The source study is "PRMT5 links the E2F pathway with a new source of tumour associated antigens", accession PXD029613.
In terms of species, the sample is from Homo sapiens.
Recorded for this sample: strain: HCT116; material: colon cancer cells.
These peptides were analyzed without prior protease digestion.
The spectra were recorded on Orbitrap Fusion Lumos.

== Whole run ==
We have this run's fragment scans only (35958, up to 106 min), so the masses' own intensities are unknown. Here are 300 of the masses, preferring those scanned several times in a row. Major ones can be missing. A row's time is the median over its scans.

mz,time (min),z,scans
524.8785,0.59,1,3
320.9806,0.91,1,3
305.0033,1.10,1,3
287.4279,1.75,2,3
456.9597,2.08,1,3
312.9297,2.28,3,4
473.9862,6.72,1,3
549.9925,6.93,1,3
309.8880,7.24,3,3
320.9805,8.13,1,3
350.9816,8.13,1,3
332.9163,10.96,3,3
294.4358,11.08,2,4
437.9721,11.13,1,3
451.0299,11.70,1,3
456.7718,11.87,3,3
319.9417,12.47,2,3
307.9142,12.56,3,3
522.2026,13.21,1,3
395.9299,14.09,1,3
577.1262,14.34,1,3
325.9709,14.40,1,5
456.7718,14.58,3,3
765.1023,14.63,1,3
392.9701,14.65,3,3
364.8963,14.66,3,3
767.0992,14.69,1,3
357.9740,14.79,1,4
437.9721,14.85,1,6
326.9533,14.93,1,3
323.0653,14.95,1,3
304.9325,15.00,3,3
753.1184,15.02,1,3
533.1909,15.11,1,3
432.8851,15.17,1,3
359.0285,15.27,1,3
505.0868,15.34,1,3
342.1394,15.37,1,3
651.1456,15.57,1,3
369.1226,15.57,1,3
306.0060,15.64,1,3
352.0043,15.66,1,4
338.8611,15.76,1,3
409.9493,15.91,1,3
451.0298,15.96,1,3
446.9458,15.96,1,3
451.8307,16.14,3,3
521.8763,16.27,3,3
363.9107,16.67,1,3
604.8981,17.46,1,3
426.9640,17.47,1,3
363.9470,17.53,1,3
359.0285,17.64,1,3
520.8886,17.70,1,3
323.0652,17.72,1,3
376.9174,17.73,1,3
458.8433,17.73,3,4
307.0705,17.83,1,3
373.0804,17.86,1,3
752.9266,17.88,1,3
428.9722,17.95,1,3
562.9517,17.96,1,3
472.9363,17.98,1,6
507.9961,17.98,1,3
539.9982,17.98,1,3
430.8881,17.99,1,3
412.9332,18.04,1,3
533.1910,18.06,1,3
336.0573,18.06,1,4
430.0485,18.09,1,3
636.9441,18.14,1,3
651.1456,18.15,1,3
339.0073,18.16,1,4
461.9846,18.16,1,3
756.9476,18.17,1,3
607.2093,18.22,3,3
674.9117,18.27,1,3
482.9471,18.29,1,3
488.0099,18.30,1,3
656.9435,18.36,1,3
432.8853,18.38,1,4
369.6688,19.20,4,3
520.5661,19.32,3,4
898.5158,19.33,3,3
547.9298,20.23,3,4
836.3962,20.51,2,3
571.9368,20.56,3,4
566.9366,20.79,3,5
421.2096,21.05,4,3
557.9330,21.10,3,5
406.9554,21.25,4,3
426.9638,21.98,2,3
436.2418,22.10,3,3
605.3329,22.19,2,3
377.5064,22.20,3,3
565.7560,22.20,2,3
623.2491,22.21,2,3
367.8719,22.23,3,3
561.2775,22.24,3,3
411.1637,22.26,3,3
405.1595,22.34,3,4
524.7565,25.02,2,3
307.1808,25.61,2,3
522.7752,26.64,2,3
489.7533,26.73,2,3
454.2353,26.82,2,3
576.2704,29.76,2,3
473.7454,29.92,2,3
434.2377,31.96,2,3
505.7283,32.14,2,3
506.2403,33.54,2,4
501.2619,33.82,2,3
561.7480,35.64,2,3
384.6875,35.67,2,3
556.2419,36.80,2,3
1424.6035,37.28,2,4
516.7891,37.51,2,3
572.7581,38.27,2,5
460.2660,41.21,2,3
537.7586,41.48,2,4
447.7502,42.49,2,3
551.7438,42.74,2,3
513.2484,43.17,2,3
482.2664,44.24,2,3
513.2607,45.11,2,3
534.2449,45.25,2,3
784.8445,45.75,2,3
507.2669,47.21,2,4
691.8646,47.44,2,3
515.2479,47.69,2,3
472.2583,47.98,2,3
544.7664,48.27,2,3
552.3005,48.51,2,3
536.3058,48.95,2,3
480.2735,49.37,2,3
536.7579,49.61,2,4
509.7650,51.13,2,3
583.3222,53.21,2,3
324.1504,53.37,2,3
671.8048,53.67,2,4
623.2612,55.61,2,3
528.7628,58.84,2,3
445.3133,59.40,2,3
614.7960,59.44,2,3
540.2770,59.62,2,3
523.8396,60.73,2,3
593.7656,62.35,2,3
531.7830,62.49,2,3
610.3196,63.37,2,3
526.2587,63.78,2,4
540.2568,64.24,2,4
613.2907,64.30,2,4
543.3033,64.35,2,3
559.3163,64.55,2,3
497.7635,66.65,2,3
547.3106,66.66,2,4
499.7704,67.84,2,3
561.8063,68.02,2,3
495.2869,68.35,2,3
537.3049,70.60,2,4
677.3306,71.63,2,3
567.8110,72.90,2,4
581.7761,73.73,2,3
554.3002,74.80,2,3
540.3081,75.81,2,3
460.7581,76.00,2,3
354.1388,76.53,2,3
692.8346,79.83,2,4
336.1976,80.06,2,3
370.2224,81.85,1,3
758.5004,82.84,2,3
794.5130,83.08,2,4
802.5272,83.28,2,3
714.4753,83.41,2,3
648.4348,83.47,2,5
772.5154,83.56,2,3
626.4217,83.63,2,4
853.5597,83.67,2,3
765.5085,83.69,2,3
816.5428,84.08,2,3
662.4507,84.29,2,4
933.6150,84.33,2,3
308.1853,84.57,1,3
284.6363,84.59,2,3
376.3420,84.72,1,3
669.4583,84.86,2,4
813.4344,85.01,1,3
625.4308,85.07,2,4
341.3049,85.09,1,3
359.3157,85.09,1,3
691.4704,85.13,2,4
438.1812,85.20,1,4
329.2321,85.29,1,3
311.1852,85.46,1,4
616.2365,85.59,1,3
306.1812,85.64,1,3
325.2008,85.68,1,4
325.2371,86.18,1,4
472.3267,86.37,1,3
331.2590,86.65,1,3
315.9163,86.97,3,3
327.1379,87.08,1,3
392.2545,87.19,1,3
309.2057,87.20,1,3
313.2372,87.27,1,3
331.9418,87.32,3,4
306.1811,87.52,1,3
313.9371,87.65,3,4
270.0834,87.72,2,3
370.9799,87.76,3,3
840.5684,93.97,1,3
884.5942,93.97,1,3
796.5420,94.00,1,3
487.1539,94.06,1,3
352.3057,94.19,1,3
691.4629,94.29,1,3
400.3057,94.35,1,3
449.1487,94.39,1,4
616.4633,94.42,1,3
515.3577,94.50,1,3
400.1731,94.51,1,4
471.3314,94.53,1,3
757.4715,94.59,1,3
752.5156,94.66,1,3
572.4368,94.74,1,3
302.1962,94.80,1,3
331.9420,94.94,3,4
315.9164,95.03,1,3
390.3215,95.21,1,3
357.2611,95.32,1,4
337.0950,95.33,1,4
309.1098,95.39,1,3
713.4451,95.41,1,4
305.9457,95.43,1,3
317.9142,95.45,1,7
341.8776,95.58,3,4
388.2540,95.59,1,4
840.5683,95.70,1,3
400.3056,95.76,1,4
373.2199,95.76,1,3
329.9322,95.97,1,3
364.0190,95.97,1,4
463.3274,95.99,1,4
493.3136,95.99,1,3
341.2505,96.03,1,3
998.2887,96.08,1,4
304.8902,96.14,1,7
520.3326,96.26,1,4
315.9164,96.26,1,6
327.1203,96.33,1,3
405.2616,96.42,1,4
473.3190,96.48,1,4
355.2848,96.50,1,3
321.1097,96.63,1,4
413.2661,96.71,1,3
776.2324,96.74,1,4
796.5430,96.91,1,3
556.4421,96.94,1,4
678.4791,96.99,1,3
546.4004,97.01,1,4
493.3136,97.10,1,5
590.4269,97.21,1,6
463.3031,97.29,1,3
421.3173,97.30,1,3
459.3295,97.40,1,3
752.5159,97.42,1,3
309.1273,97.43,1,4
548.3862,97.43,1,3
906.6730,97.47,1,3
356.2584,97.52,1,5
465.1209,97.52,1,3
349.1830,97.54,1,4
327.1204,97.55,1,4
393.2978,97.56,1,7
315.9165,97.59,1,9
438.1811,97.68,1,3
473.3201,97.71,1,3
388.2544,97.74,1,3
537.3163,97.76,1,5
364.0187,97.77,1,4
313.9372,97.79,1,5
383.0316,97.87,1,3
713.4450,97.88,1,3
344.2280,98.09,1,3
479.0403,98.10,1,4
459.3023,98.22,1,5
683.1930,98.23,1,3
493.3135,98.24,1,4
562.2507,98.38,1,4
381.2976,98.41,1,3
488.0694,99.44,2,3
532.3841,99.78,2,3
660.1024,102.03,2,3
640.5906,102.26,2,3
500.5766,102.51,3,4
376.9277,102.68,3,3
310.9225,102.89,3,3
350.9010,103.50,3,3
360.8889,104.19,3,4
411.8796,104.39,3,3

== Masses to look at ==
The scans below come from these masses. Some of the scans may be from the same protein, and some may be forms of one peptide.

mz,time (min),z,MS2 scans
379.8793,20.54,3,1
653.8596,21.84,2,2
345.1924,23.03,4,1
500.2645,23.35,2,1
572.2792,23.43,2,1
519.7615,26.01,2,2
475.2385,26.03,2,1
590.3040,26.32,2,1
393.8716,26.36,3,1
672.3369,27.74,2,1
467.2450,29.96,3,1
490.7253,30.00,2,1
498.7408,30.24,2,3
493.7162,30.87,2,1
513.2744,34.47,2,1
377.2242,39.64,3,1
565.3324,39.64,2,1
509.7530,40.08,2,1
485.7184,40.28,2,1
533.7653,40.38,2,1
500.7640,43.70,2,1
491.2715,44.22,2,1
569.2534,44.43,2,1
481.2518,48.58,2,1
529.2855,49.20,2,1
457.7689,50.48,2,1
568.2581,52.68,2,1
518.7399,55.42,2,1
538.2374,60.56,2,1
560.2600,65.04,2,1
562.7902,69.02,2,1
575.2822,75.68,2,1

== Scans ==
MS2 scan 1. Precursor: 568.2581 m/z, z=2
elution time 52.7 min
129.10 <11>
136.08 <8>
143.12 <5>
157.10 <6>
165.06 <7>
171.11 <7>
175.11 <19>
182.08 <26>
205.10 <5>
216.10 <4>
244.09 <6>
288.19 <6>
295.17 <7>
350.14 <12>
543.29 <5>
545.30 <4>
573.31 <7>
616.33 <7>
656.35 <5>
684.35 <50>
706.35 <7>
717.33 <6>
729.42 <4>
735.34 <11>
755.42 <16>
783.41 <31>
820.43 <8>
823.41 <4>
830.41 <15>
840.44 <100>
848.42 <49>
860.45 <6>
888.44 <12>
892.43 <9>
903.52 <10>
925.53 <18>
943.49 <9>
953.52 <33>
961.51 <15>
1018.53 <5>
Peptide: NEWDKIPSM[Oxidation] (0.90)
Matched peaks:
350.14: y3
706.35: y6
892.43: y7
244.09: b2
573.31: y5-H2O
216.10: a2

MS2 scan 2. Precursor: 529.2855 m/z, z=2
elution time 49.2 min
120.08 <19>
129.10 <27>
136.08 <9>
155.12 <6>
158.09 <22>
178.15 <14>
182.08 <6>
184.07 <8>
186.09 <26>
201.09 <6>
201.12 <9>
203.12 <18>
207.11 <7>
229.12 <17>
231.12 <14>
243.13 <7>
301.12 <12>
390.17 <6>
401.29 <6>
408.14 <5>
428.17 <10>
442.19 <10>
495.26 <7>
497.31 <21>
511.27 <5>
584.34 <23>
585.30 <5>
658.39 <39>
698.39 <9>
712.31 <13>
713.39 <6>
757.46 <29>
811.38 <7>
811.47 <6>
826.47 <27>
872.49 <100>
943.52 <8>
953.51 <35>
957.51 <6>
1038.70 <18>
Peptide: NADVQERLL (0.90); else NADVEARIGI (0.10)
Matched peaks (top candidate):
401.29: y3
658.39: y5
757.46: y6
872.49: y7
943.52: y8
186.09: b2
301.12: b3
158.09: a2

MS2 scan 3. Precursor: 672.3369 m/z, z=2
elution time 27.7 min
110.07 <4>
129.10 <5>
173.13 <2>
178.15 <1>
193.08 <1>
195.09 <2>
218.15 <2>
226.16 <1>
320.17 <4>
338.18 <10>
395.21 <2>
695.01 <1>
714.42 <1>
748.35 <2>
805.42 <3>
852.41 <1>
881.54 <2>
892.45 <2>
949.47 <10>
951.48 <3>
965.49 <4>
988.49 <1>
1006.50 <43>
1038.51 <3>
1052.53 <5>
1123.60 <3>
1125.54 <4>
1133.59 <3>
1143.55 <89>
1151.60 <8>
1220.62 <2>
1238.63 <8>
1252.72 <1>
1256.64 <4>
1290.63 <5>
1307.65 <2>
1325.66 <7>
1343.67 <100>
Peptide: SIHGGSGGRGVSVSS (0.99)
Matched peaks:
193.08: y2
805.42: y9
892.45: y10
949.47: y11
1006.50: y12
1143.55: y13
1256.64: y14
338.18: b3
395.21: b4
965.49: b11
1052.53: b12
1151.60: b13
1238.63: b14
988.49: y12-H2O
1125.54: y13-H2O
320.17: b3-H2O
1133.59: b13-H2O
1220.62: b14-H2O
173.13: a2
1123.60: a13
1343.67: p
195.09: int HG
110.07: imm. H

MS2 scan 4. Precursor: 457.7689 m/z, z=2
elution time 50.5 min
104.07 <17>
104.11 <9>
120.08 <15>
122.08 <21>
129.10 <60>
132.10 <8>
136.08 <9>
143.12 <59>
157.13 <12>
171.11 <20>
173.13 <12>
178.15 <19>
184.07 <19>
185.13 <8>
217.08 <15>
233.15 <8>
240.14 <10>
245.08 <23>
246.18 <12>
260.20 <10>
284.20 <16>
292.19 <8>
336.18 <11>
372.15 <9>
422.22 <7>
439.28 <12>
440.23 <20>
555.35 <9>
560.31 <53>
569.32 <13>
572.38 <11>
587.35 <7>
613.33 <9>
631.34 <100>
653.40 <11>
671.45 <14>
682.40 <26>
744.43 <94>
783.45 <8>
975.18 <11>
Peptide: GLLAGNEKL (0.99)
Matched peaks:
132.10: y1
260.20: y2
560.31: y5
631.34: y6
744.43: y7
171.11: b2
284.20: b3
613.33: y6-H2O
143.12: a2
157.13: int LA-CO
185.13: int LA
372.15: int AGNE

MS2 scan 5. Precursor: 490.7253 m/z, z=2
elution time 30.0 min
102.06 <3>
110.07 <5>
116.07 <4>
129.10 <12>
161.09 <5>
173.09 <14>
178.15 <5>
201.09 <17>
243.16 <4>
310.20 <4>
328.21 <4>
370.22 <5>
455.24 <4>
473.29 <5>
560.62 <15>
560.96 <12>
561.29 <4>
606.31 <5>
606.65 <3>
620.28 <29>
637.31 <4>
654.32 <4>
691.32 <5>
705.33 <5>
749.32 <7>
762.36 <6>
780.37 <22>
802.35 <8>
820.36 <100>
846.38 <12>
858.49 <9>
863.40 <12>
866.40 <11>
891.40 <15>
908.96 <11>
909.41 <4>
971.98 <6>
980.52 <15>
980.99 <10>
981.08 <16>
Peptide: AESRFNDAA (0.99)
Matched peaks:
161.09: y2
780.37: y7
909.41: y8
201.09: b2
705.33: b6
820.36: b7
891.40: b8
762.36: y7-H2O
802.35: b7-H2O
173.09: a2
863.40: a8
102.06: imm. E

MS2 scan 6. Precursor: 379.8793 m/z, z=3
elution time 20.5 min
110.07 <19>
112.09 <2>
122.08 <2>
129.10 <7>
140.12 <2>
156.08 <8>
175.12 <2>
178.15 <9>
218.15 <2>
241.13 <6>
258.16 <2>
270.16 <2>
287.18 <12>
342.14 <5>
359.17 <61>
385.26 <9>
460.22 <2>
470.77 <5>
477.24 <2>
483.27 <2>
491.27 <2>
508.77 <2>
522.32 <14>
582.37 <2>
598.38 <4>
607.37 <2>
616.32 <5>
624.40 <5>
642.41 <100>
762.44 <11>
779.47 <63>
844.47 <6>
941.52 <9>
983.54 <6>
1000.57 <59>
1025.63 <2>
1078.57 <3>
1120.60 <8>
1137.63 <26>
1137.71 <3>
Peptide: RSDTRPLRH (0.99)
Matched peaks:
156.08: y1
522.32: y4
779.47: y6
491.27: y8 2+
359.17: b3
460.22: b4
616.32: b5
762.44: y6-NH3
342.14: b3-NH3
483.27: b8-NH3 2+
1137.63: p
110.07: imm. H
112.09: imm. R-NH3

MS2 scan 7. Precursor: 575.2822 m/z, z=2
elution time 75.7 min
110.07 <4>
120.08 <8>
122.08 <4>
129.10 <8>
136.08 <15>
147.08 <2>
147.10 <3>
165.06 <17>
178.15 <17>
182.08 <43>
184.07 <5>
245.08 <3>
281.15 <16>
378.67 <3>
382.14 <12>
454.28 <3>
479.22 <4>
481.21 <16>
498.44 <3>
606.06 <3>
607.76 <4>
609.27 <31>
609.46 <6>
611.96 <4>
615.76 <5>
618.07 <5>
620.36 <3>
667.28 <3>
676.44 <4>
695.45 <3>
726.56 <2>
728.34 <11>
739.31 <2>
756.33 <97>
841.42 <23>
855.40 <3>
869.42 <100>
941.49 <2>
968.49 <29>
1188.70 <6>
Peptide: DEHVQFLVY (0.99)
Matched peaks:
182.08: y1
281.15: y2
245.08: b2
382.14: b3
481.21: b4
609.27: b5
756.33: b6
378.67: b6 2+
869.42: b7
968.49: b8
739.31: b6-NH3
728.34: a6
841.42: a7
110.07: imm. H
120.08: imm. F
136.08: imm. Y

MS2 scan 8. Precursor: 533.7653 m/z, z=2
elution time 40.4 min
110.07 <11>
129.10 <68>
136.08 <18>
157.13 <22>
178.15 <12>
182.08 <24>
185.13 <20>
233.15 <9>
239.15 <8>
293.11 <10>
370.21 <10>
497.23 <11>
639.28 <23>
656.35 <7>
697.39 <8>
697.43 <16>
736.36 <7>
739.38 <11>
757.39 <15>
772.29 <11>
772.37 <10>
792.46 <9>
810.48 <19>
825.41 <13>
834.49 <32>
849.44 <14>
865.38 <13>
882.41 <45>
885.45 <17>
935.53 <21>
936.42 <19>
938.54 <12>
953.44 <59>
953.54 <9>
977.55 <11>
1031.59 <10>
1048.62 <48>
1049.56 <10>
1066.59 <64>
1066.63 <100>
Peptide: IADKPMTQY (0.99)
Matched peaks:
182.08: y1
639.28: y5
882.41: y7
953.44: y8
185.13: b2
656.35: b6
757.39: b7
885.45: b8
293.11: y2-NH3
865.38: y7-NH3
936.42: y8-NH3
739.38: b7-H2O
157.13: a2
136.08: imm. Y

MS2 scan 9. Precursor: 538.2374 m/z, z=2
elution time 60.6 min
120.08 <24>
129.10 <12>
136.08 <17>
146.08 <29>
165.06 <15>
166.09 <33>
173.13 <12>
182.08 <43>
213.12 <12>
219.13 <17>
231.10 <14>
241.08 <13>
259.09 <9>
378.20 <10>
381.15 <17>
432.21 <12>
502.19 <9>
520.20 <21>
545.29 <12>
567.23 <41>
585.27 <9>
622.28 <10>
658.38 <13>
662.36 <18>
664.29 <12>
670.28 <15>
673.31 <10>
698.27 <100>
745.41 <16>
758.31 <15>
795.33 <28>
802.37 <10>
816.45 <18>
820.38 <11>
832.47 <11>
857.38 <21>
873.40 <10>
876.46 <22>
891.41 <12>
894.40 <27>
Peptide: NEHWMPVY (0.98)
Matched peaks:
182.08: y1
378.20: y3
381.15: b3
567.23: b4
698.27: b5
795.33: b6
894.40: b7
670.28: a5
136.08: imm. Y

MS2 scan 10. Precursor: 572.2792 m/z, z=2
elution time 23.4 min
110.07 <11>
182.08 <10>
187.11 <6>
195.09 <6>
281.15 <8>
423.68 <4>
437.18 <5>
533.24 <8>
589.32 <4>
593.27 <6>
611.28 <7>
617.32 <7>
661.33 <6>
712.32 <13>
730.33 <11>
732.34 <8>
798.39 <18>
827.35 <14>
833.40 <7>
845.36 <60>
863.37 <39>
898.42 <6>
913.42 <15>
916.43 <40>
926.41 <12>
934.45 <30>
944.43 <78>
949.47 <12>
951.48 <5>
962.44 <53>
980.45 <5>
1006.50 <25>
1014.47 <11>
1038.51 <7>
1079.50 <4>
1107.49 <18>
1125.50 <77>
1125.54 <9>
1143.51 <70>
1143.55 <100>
Compared with scan 3, the neutral mass is about 200.12 Da lighter. Shared peaks include that scan's y11 and y12. Shifted by that mass: that scan's b4 to 195.09 (b2 here), b13 to 951.48 (b11 here), b14 to 1038.51 (b12 here).
Peptide: HGGSGGRGVSVSS (0.75); else another sequence or form (0.25)
Matched peaks:
949.47: y11
1006.50: y12
195.09: b2
951.48: b11
1038.51: b12
934.45: b11-NH3
1143.55: p
110.07: imm. H
Apparently also in the isolation window: ETDHKHDVY (2+), giving y1 182.08, y2 281.15, y4 533.24, b5 611.28, y5 661.33, y6 798.39, b7 863.37, y7 913.42, b8 962.44, y8 1014.47

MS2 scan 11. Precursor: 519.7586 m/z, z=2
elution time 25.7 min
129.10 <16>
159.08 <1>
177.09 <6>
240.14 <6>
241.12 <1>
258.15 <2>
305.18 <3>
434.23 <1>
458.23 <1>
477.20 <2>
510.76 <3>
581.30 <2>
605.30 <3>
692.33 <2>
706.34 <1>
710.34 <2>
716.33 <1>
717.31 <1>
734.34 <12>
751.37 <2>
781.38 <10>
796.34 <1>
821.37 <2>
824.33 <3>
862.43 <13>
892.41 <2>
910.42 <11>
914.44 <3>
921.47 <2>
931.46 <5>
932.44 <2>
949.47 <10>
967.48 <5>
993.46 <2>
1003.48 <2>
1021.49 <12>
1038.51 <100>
Peptide: KEAEFEKSA (0.99)
Matched peaks:
177.09: y2
305.18: y3
434.23: y4
581.30: y5
710.34: y6
781.38: y7
910.42: y8
258.15: b2
458.23: b4
605.30: b5
734.34: b6
862.43: b7
949.47: b8
159.08: y2-H2O
692.33: y6-H2O
892.41: y8-H2O
240.14: b2-H2O
241.12: b2-NH3
716.33: b6-H2O
717.31: b6-NH3
931.46: b8-H2O
932.44: b8-NH3
706.34: a6
921.47: a8
510.76: p-H2O 2+
1038.51: p
477.20: int EAEF

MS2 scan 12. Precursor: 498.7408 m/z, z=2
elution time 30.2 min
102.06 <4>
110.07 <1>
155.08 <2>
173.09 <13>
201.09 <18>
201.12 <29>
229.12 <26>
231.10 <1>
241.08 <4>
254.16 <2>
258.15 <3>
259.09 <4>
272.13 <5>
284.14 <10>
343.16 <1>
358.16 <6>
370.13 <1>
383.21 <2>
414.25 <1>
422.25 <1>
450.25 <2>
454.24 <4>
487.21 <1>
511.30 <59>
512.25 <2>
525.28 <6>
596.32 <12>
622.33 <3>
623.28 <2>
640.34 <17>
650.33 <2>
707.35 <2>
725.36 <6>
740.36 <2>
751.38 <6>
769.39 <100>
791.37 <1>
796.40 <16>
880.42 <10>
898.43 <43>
Peptide: AEAEAAAVHGA (0.99)
Matched peaks:
284.14: y3
383.21: y4
454.24: y5
525.28: y6
596.32: y7
725.36: y8
796.40: y9
201.09: b2
272.13: b3
707.35: y8-H2O
173.09: a2
343.16: int AEAA
102.06: imm. E
110.07: imm. H

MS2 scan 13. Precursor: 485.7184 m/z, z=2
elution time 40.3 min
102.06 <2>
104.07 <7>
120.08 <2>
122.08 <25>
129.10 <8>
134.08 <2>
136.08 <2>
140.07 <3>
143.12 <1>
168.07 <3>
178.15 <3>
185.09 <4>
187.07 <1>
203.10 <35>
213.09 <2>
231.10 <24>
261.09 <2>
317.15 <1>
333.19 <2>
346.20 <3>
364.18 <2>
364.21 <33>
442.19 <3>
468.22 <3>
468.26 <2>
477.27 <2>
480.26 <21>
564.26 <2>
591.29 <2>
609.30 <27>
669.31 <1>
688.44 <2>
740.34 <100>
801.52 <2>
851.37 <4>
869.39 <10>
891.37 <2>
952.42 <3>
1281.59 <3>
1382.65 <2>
Peptide: TEMEFRSA (0.99)
Matched peaks:
333.19: y3
480.26: y4
609.30: y5
740.34: y6
869.39: y7
231.10: b2
591.29: y5-H2O
851.37: y7-H2O
213.09: b2-H2O
203.10: a2
261.09: int EM
564.26: int MEFR
102.06: imm. E
120.08: imm. F

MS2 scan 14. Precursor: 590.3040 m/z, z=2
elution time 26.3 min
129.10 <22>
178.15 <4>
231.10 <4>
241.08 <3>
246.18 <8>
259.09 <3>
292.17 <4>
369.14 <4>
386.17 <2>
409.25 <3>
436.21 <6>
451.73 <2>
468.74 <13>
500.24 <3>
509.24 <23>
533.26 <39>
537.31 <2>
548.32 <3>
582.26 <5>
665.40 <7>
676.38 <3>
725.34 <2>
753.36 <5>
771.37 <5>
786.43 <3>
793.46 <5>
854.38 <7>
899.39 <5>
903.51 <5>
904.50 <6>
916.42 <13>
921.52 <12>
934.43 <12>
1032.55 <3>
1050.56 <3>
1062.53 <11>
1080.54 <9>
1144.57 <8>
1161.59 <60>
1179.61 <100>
Peptide: EEQQKQYKV (0.99)
Matched peaks:
246.18: y2
409.25: y3
537.31: y4
665.40: y5
793.46: y6
921.52: y7
1050.56: y8
259.09: b2
771.37: b6
934.43: b7
1062.53: b8
904.50: y7-NH3
1032.55: y8-H2O
241.08: b2-H2O
369.14: b3-H2O
753.36: b6-H2O
916.42: b7-H2O
231.10: a2
1179.61: p
386.17: int EQQ
548.32: int KQYK

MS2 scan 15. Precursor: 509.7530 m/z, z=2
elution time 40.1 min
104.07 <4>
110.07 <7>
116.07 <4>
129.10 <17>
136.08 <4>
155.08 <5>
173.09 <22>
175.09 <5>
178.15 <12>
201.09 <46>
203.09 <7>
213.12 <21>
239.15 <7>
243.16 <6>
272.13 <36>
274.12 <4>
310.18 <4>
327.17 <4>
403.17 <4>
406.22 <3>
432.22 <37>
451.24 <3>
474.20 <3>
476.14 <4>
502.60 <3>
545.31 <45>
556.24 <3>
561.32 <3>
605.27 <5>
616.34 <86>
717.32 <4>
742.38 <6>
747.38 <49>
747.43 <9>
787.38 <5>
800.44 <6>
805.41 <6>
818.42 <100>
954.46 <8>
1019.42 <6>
Peptide: AEAMALGREA (0.99)
Matched peaks:
432.22: y4
545.31: y5
616.34: y6
747.38: y7
818.42: y8
201.09: b2
272.13: b3
403.17: b4
474.20: b5
173.09: a2
175.09: int AM-CO
203.09: int AM
274.12: int AMA

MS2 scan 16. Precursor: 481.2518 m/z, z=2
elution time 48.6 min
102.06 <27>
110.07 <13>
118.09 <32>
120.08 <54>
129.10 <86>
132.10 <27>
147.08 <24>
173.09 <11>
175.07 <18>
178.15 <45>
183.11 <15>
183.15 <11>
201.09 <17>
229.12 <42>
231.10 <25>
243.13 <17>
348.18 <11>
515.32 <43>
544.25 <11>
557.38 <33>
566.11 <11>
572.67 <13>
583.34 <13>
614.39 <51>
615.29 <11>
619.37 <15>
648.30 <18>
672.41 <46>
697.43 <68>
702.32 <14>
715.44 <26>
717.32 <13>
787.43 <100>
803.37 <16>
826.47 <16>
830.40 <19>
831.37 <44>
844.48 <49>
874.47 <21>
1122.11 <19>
Peptide: SSDDGRVLI (0.99)
Matched peaks:
132.10: y1
557.38: y5
672.41: y6
787.43: y7
874.47: y8
175.07: b2
717.32: b7
830.40: b8
147.08: a2

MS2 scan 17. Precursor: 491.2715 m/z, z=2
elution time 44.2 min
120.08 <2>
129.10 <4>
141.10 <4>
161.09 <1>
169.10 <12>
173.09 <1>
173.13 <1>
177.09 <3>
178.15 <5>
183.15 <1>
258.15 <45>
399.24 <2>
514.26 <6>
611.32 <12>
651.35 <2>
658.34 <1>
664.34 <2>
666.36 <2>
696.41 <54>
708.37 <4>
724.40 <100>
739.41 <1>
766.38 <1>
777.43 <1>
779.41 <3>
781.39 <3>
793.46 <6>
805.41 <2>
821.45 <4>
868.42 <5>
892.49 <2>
Peptide: LERDPIPAA (0.99)
Matched peaks:
161.09: y2
258.15: y3
739.41: y7
399.24: b3
514.26: b4
611.32: b5
724.40: b6
821.45: b7
892.49: b8
696.41: a6
793.46: a7
141.10: int PA-CO
169.10: int PA

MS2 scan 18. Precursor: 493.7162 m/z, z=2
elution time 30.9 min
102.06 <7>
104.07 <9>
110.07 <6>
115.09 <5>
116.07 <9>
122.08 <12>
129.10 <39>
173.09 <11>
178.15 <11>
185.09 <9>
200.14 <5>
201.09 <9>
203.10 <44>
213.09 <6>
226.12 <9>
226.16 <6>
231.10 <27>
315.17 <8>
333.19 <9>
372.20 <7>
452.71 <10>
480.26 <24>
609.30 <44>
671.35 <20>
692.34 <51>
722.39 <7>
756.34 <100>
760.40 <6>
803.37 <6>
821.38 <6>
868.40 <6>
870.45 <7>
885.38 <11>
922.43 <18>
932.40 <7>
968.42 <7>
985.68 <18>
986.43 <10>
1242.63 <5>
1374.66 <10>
Compared with scan 13, the neutral mass is about 16.00 Da heavier. Recurring here: scan 13's b2, y3, y4 and y5. Shifted by that mass: that scan's y6 to 756.34, y7 to 885.38.
Peptide: TEM[Oxidation]EFRSA (0.99)
Matched peaks:
333.19: y3
480.26: y4
609.30: y5
756.34: y6
885.38: y7
231.10: b2
692.34: y6-CH4SO
821.38: y7-CH4SO
213.09: b2-H2O
203.10: a2
986.43: p
102.06: imm. E

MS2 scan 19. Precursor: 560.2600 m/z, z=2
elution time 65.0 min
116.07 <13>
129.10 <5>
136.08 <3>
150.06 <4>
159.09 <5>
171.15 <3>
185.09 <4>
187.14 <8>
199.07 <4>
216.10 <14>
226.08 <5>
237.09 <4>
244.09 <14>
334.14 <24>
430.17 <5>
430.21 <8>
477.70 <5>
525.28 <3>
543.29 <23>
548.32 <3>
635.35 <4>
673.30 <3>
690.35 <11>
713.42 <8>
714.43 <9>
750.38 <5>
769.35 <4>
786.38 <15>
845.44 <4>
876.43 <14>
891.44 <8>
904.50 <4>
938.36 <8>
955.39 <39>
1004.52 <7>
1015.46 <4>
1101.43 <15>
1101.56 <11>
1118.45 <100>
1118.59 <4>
Against scan 1, the neutral mass is about 16.00 Da lighter. The peaks in common include scan 1's b2. Shifted by that mass: that scan's y3 to 334.14, y6 to 690.35, y7 to 876.43.
Peptide: NEWDKIPSM (0.99)
Matched peaks:
150.06: y1
237.09: y2
334.14: y3
690.35: y6
876.43: y7
244.09: b2
430.17: b3
673.30: b5
786.38: b6
430.21: y7-NH3 2+
226.08: b2-H2O
769.35: b6-NH3
216.10: a2
543.29: int WDKI
159.09: imm. W

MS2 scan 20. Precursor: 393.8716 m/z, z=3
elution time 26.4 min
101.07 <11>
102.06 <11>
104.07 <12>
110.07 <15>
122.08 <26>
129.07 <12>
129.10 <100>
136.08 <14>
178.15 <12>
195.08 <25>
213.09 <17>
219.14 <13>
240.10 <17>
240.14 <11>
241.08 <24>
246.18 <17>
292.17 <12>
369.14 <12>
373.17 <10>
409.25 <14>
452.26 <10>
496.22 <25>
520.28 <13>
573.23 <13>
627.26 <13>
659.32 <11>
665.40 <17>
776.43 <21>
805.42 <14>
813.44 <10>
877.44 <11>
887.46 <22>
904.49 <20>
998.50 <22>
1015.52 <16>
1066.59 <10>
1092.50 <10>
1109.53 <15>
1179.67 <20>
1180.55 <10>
The same neutral mass as scan 14, in a different charge state and at about the same time. Recurring here: that scan's y2, y3 and y5.
Peptide: EEQQKQYKV (0.90)
Matched peaks:
246.18: y2
409.25: y3
665.40: y5
520.28: y4-NH3
776.43: y6-NH3
904.49: y7-NH3
241.08: b2-H2O
369.14: b3-H2O
102.06: a1
101.07: imm. Q
136.08: imm. Y

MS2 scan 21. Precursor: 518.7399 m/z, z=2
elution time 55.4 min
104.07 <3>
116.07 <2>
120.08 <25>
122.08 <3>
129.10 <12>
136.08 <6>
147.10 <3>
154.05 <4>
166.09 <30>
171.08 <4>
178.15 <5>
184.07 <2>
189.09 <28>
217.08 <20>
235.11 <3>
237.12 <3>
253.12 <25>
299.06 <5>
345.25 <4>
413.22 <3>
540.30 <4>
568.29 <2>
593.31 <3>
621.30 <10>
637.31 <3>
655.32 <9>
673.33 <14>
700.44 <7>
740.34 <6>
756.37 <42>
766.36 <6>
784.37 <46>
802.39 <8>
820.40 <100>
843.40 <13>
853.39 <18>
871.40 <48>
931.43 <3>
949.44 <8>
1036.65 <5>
Peptide: SEFRTYSF (0.99)
Matched peaks:
166.09: y1
253.12: y2
673.33: y5
820.40: y6
949.44: y7
217.08: b2
621.30: b5
784.37: b6
871.40: b7
235.11: y2-H2O
655.32: y5-H2O
802.39: y6-H2O
931.43: y7-H2O
766.36: b6-H2O
853.39: b7-H2O
189.09: a2
593.31: a5
756.37: a6
843.40: a7
568.29: int FRTY
120.08: imm. F
136.08: imm. Y

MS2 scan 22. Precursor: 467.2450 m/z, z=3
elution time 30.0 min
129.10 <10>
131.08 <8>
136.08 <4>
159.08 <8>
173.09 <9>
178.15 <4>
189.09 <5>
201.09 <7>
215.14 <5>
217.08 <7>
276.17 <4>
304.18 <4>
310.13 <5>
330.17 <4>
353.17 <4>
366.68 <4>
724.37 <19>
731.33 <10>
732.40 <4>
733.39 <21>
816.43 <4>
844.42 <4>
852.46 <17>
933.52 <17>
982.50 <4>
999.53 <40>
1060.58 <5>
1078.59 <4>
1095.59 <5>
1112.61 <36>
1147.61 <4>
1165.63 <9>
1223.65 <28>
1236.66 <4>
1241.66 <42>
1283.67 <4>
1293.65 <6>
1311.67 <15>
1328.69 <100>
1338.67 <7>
Peptide: ASEIFKGKKDNY (0.99)
Matched peaks:
724.37: y6
852.46: y7
999.53: y8
1112.61: y9
1241.66: y10
1328.69: y11
159.08: b2
733.39: b7
982.50: y8-NH3
1095.59: y9-NH3
1223.65: y10-H2O
1311.67: y11-NH3
131.08: a2
189.09: int SE-CO
217.08: int SE
276.17: int FK
330.17: int SEI
136.08: imm. Y

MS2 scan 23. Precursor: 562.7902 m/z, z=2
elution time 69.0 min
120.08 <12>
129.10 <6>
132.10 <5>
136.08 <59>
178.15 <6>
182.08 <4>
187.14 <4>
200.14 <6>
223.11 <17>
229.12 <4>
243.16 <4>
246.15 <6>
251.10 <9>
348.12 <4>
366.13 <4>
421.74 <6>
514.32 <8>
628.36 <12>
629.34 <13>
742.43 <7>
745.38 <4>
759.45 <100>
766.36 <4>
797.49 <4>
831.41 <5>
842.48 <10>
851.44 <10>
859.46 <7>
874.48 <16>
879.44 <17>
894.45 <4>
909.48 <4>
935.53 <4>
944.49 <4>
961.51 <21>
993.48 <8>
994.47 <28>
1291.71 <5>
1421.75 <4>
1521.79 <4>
Peptide: YSDPRFLNL (0.99)
Matched peaks:
132.10: y1
246.15: y2
759.45: y6
874.48: y7
961.51: y8
251.10: b2
366.13: b3
766.36: b6
879.44: b7
993.48: b8
229.12: y2-NH3
742.43: y6-NH3
944.49: y8-NH3
348.12: b3-H2O
223.11: a2
851.44: a7
514.32: int PRFL
628.36: int PRFLN
120.08: imm. F
136.08: imm. Y

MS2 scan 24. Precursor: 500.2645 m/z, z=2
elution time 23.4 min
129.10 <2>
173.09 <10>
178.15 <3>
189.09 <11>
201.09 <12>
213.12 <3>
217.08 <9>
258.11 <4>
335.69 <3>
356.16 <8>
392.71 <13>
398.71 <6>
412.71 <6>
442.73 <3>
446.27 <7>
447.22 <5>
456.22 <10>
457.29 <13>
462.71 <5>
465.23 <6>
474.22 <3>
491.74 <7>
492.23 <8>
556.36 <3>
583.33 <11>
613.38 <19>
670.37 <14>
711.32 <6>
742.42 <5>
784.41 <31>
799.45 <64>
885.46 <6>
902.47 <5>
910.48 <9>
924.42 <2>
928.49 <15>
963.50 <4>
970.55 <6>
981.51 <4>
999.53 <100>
Peptide: AEGEGVGKRP (0.99)
Matched peaks:
457.29: y4
556.36: y5
613.38: y6
742.42: y7
799.45: y8
928.49: y9
201.09: b2
258.11: b3
442.73: b9 2+
910.48: y9-H2O
173.09: a2
999.53: p

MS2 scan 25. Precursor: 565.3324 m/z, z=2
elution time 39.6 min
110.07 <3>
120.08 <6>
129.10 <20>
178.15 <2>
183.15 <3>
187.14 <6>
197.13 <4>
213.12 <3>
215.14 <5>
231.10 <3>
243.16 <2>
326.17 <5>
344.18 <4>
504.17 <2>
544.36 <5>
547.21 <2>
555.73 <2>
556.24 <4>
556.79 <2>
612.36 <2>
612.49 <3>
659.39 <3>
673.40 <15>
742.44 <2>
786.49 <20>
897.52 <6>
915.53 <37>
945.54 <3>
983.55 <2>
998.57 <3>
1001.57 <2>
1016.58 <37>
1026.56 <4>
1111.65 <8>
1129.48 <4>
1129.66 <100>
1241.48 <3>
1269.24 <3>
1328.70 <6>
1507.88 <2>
Peptide: LTELEQLRK (0.60); else LTELEQRIK (0.35)
Matched peaks (top candidate):
544.36: y4
673.40: y5
786.49: y6
915.53: y7
1016.58: y8
215.14: b2
344.18: b3
983.55: b8
129.10: y1-H2O
897.52: y7-H2O
998.57: y8-H2O
197.13: b2-H2O
326.17: b3-H2O
187.14: a2
1129.66: p
231.10: int TE

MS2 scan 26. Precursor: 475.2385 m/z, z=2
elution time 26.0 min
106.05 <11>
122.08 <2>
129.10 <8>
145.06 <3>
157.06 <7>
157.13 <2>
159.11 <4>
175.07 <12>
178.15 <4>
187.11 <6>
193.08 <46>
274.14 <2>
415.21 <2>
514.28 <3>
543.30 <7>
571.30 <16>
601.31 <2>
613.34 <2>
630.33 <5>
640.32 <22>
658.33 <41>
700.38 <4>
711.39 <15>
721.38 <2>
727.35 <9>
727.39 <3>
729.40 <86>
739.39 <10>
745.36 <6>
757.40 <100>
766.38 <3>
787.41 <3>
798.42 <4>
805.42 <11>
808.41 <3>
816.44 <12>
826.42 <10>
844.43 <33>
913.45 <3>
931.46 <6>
Relative to scan 3, the neutral mass is about 394.20 Da lighter. Recurring here: that scan's y2 and y9. Moved by the same mass: that scan's b11 to 571.30 (b7 here), b12 to 658.33 (b8 here), b13 to 757.40 (b9 here), b14 to 844.43 (b10 here).
Peptide: GSGGRGVSVSS (0.99)
Matched peaks:
106.05: y1
193.08: y2
805.42: y9
145.06: b2
415.21: b5
571.30: b7
658.33: b8
757.40: b9
844.43: b10
175.07: y2-H2O
274.14: y3-H2O
787.41: y9-H2O
640.32: b8-H2O
739.39: b9-H2O
826.42: b10-H2O
543.30: a7
630.33: a8
729.40: a9
816.44: a10
159.11: int VS-CO
187.11: int VS

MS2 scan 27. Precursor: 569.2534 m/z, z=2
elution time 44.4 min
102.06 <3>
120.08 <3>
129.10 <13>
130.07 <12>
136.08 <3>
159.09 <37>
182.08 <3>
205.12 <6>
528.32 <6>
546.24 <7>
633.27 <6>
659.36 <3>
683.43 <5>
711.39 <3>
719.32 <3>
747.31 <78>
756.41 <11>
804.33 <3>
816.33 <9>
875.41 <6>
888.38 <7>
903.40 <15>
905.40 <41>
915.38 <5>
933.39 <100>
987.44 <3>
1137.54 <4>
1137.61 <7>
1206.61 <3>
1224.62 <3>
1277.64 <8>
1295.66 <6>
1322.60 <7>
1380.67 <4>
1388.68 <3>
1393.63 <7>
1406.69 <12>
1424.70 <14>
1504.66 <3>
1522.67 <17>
Peptide: REMESNWVS (0.99)
Matched peaks:
205.12: y2
546.24: b4
633.27: b5
747.31: b6
933.39: b7
915.38: b7-H2O
719.32: a6
905.40: a7
102.06: imm. E
159.09: imm. W

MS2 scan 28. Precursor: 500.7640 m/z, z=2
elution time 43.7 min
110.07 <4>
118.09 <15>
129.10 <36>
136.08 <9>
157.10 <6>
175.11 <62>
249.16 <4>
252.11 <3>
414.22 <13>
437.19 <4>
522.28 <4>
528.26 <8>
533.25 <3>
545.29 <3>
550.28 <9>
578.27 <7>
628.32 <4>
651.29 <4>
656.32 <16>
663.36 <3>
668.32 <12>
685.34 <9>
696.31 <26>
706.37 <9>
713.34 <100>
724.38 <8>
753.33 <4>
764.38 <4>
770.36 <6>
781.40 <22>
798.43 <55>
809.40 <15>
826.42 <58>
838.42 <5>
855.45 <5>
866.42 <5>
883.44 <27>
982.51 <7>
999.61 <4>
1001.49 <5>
Peptide: YLHNQGIGV (0.99)
Matched peaks:
118.09: y1
175.11: y2
724.38: y7
414.22: b3
528.26: b4
656.32: b5
713.34: b6
826.42: b7
883.44: b8
157.10: y2-H2O
696.31: b6-NH3
809.40: b7-NH3
866.42: b8-NH3
249.16: a2
628.32: a5
685.34: a6
798.43: a7
855.45: a8
252.11: int HN
437.19: int HNQG
110.07: imm. H
136.08: imm. Y

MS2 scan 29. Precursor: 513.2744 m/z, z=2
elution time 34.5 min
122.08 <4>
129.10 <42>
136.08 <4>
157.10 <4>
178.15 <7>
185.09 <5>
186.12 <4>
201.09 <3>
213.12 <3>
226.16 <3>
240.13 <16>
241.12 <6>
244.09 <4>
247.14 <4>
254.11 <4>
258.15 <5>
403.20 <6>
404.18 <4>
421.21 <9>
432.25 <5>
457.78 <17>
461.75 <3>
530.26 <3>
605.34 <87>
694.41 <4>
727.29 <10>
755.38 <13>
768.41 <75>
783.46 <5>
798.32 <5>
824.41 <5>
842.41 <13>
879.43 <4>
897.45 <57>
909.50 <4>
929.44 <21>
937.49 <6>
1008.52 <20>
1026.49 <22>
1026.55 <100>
Peptide: KEYPAVRY (0.90)
Matched peaks:
605.34: y5
768.41: y6
897.45: y7
258.15: b2
421.21: b3
879.43: y7-H2O
240.13: b2-H2O
241.12: b2-NH3
403.20: b3-H2O
404.18: b3-NH3
136.08: imm. Y

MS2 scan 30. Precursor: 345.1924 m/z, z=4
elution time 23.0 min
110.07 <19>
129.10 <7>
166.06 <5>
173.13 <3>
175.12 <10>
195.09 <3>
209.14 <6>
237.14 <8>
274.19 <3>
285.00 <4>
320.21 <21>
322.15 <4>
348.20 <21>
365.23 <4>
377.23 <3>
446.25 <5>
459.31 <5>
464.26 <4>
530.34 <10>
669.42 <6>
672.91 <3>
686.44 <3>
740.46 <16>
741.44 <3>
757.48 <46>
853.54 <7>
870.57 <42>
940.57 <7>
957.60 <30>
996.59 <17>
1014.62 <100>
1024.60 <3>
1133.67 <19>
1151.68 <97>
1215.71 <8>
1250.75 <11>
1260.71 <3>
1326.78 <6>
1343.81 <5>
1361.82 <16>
Peptide: no confident match

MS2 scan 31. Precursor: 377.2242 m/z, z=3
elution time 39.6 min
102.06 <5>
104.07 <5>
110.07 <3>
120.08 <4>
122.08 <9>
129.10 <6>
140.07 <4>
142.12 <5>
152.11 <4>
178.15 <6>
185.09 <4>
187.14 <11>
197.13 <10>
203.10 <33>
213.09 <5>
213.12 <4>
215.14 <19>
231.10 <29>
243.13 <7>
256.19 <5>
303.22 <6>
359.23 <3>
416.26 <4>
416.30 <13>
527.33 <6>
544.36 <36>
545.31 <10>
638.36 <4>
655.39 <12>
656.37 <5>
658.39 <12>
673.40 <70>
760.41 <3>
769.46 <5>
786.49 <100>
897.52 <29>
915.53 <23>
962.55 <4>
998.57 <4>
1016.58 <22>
Peptide: LTELEQLRK (0.98)
Matched peaks:
303.22: y2
416.30: y3
544.36: y4
673.40: y5
786.49: y6
915.53: y7
1016.58: y8
215.14: b2
129.10: y1-H2O
527.33: y4-NH3
655.39: y5-H2O
656.37: y5-NH3
769.46: y6-NH3
897.52: y7-H2O
998.57: y8-H2O
197.13: b2-H2O
187.14: a2
203.10: int TE-CO
213.09: int TE-H2O
231.10: int TE
243.13: int EL
102.06: imm. E

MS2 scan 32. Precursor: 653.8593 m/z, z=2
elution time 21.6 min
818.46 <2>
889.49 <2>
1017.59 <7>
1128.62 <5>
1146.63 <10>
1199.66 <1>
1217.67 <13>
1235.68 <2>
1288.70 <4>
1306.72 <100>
Peptide: REKEFKAKEAA (0.99)
Matched peaks:
818.46: b6
889.49: b7
1017.59: b8
1146.63: b9
1217.67: b10
1128.62: b9-H2O
1199.66: b10-H2O
1306.72: p

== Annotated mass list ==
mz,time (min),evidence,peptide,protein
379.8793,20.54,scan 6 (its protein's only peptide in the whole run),RSDTRPLRH,MTFR1L (rests on one peptide)
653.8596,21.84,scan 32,REKEFKAKEAA,ATP6V1G1
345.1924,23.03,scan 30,no label,-
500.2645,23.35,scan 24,AEGEGVGKRP,BBX
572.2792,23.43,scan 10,HGGSGGRGVSVSS (uncertain),"KRT19 (or a close relative), if the peptide is right"
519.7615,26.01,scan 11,KEAEFEKSA,BBX
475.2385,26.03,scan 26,GSGGRGVSVSS,KRT19 (or a close relative)
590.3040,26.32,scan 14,EEQQKQYKV,UBTF
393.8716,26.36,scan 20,EEQQKQYKV,UBTF
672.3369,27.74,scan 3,SIHGGSGGRGVSVSS,KRT19 (or a close relative)
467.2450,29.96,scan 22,ASEIFKGKKDNY,MYO1C
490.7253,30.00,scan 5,AESRFNDAA,IFT122
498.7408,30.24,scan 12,AEAEAAAVHGA,RBM26
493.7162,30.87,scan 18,TEM[Oxidation]EFRSA,KIF4A
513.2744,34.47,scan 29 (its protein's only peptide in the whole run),KEYPAVRY,STXBP1 (rests on one peptide)
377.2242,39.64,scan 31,LTELEQLRK,TPR
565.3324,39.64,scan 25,LTELEQLRK (uncertain),"TPR, if the peptide is right"
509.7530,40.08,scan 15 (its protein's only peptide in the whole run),AEAMALGREA,POLD1 (rests on one peptide)
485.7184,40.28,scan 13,TEMEFRSA,KIF4A
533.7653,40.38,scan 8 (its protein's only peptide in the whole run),IADKPMTQY,SMNDC1 (rests on one peptide)
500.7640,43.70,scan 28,YLHNQGIGV,BUB1B
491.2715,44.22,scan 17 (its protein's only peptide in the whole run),LERDPIPAA,BRAT1 (rests on one peptide)
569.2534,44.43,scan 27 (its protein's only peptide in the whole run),REMESNWVS,BCAS2 (rests on one peptide)
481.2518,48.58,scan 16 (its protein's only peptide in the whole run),SSDDGRVLI,DCAF5 (rests on one peptide)
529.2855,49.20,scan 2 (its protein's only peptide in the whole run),NADVQERLL,ADRM1 (rests on one peptide)
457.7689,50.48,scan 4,GLLAGNEKL,KRT19 (or a close relative)
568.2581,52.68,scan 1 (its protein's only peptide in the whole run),NEWDKIPSM[Oxidation],KLHL21 (rests on one peptide)
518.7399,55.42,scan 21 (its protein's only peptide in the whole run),SEFRTYSF,CDK18 (rests on one peptide)
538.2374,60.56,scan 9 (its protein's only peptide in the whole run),NEHWMPVY,CHST14 (rests on one peptide)
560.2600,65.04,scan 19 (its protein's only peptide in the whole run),NEWDKIPSM,KLHL21 (rests on one peptide)
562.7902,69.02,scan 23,YSDPRFLNL,BUB1B
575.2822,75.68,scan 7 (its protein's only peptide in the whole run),DEHVQFLVY,MAPK11 (rests on one peptide)

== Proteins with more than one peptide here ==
- Scans 3, 4 and 26: 3 peptides of Keratin, type I cytoskeletal 19 (KRT19, P08727). These scans cover residues 35-49 and 74-82 of its 400 residues. Scan 10 may belong here too.
- Scans 11 and 24: 2 peptides of HMG box transcription factor BBX (BBX, Q8WY36). These scans cover residues 12-21 and 352-360 of its 941 residues.
- Scans 23 and 28: 2 peptides of Mitotic checkpoint serine/threonine-protein kinase BUB1 beta (BUB1B, O60566). These scans cover residues 116-124 and 141-149 of its 1050 residues.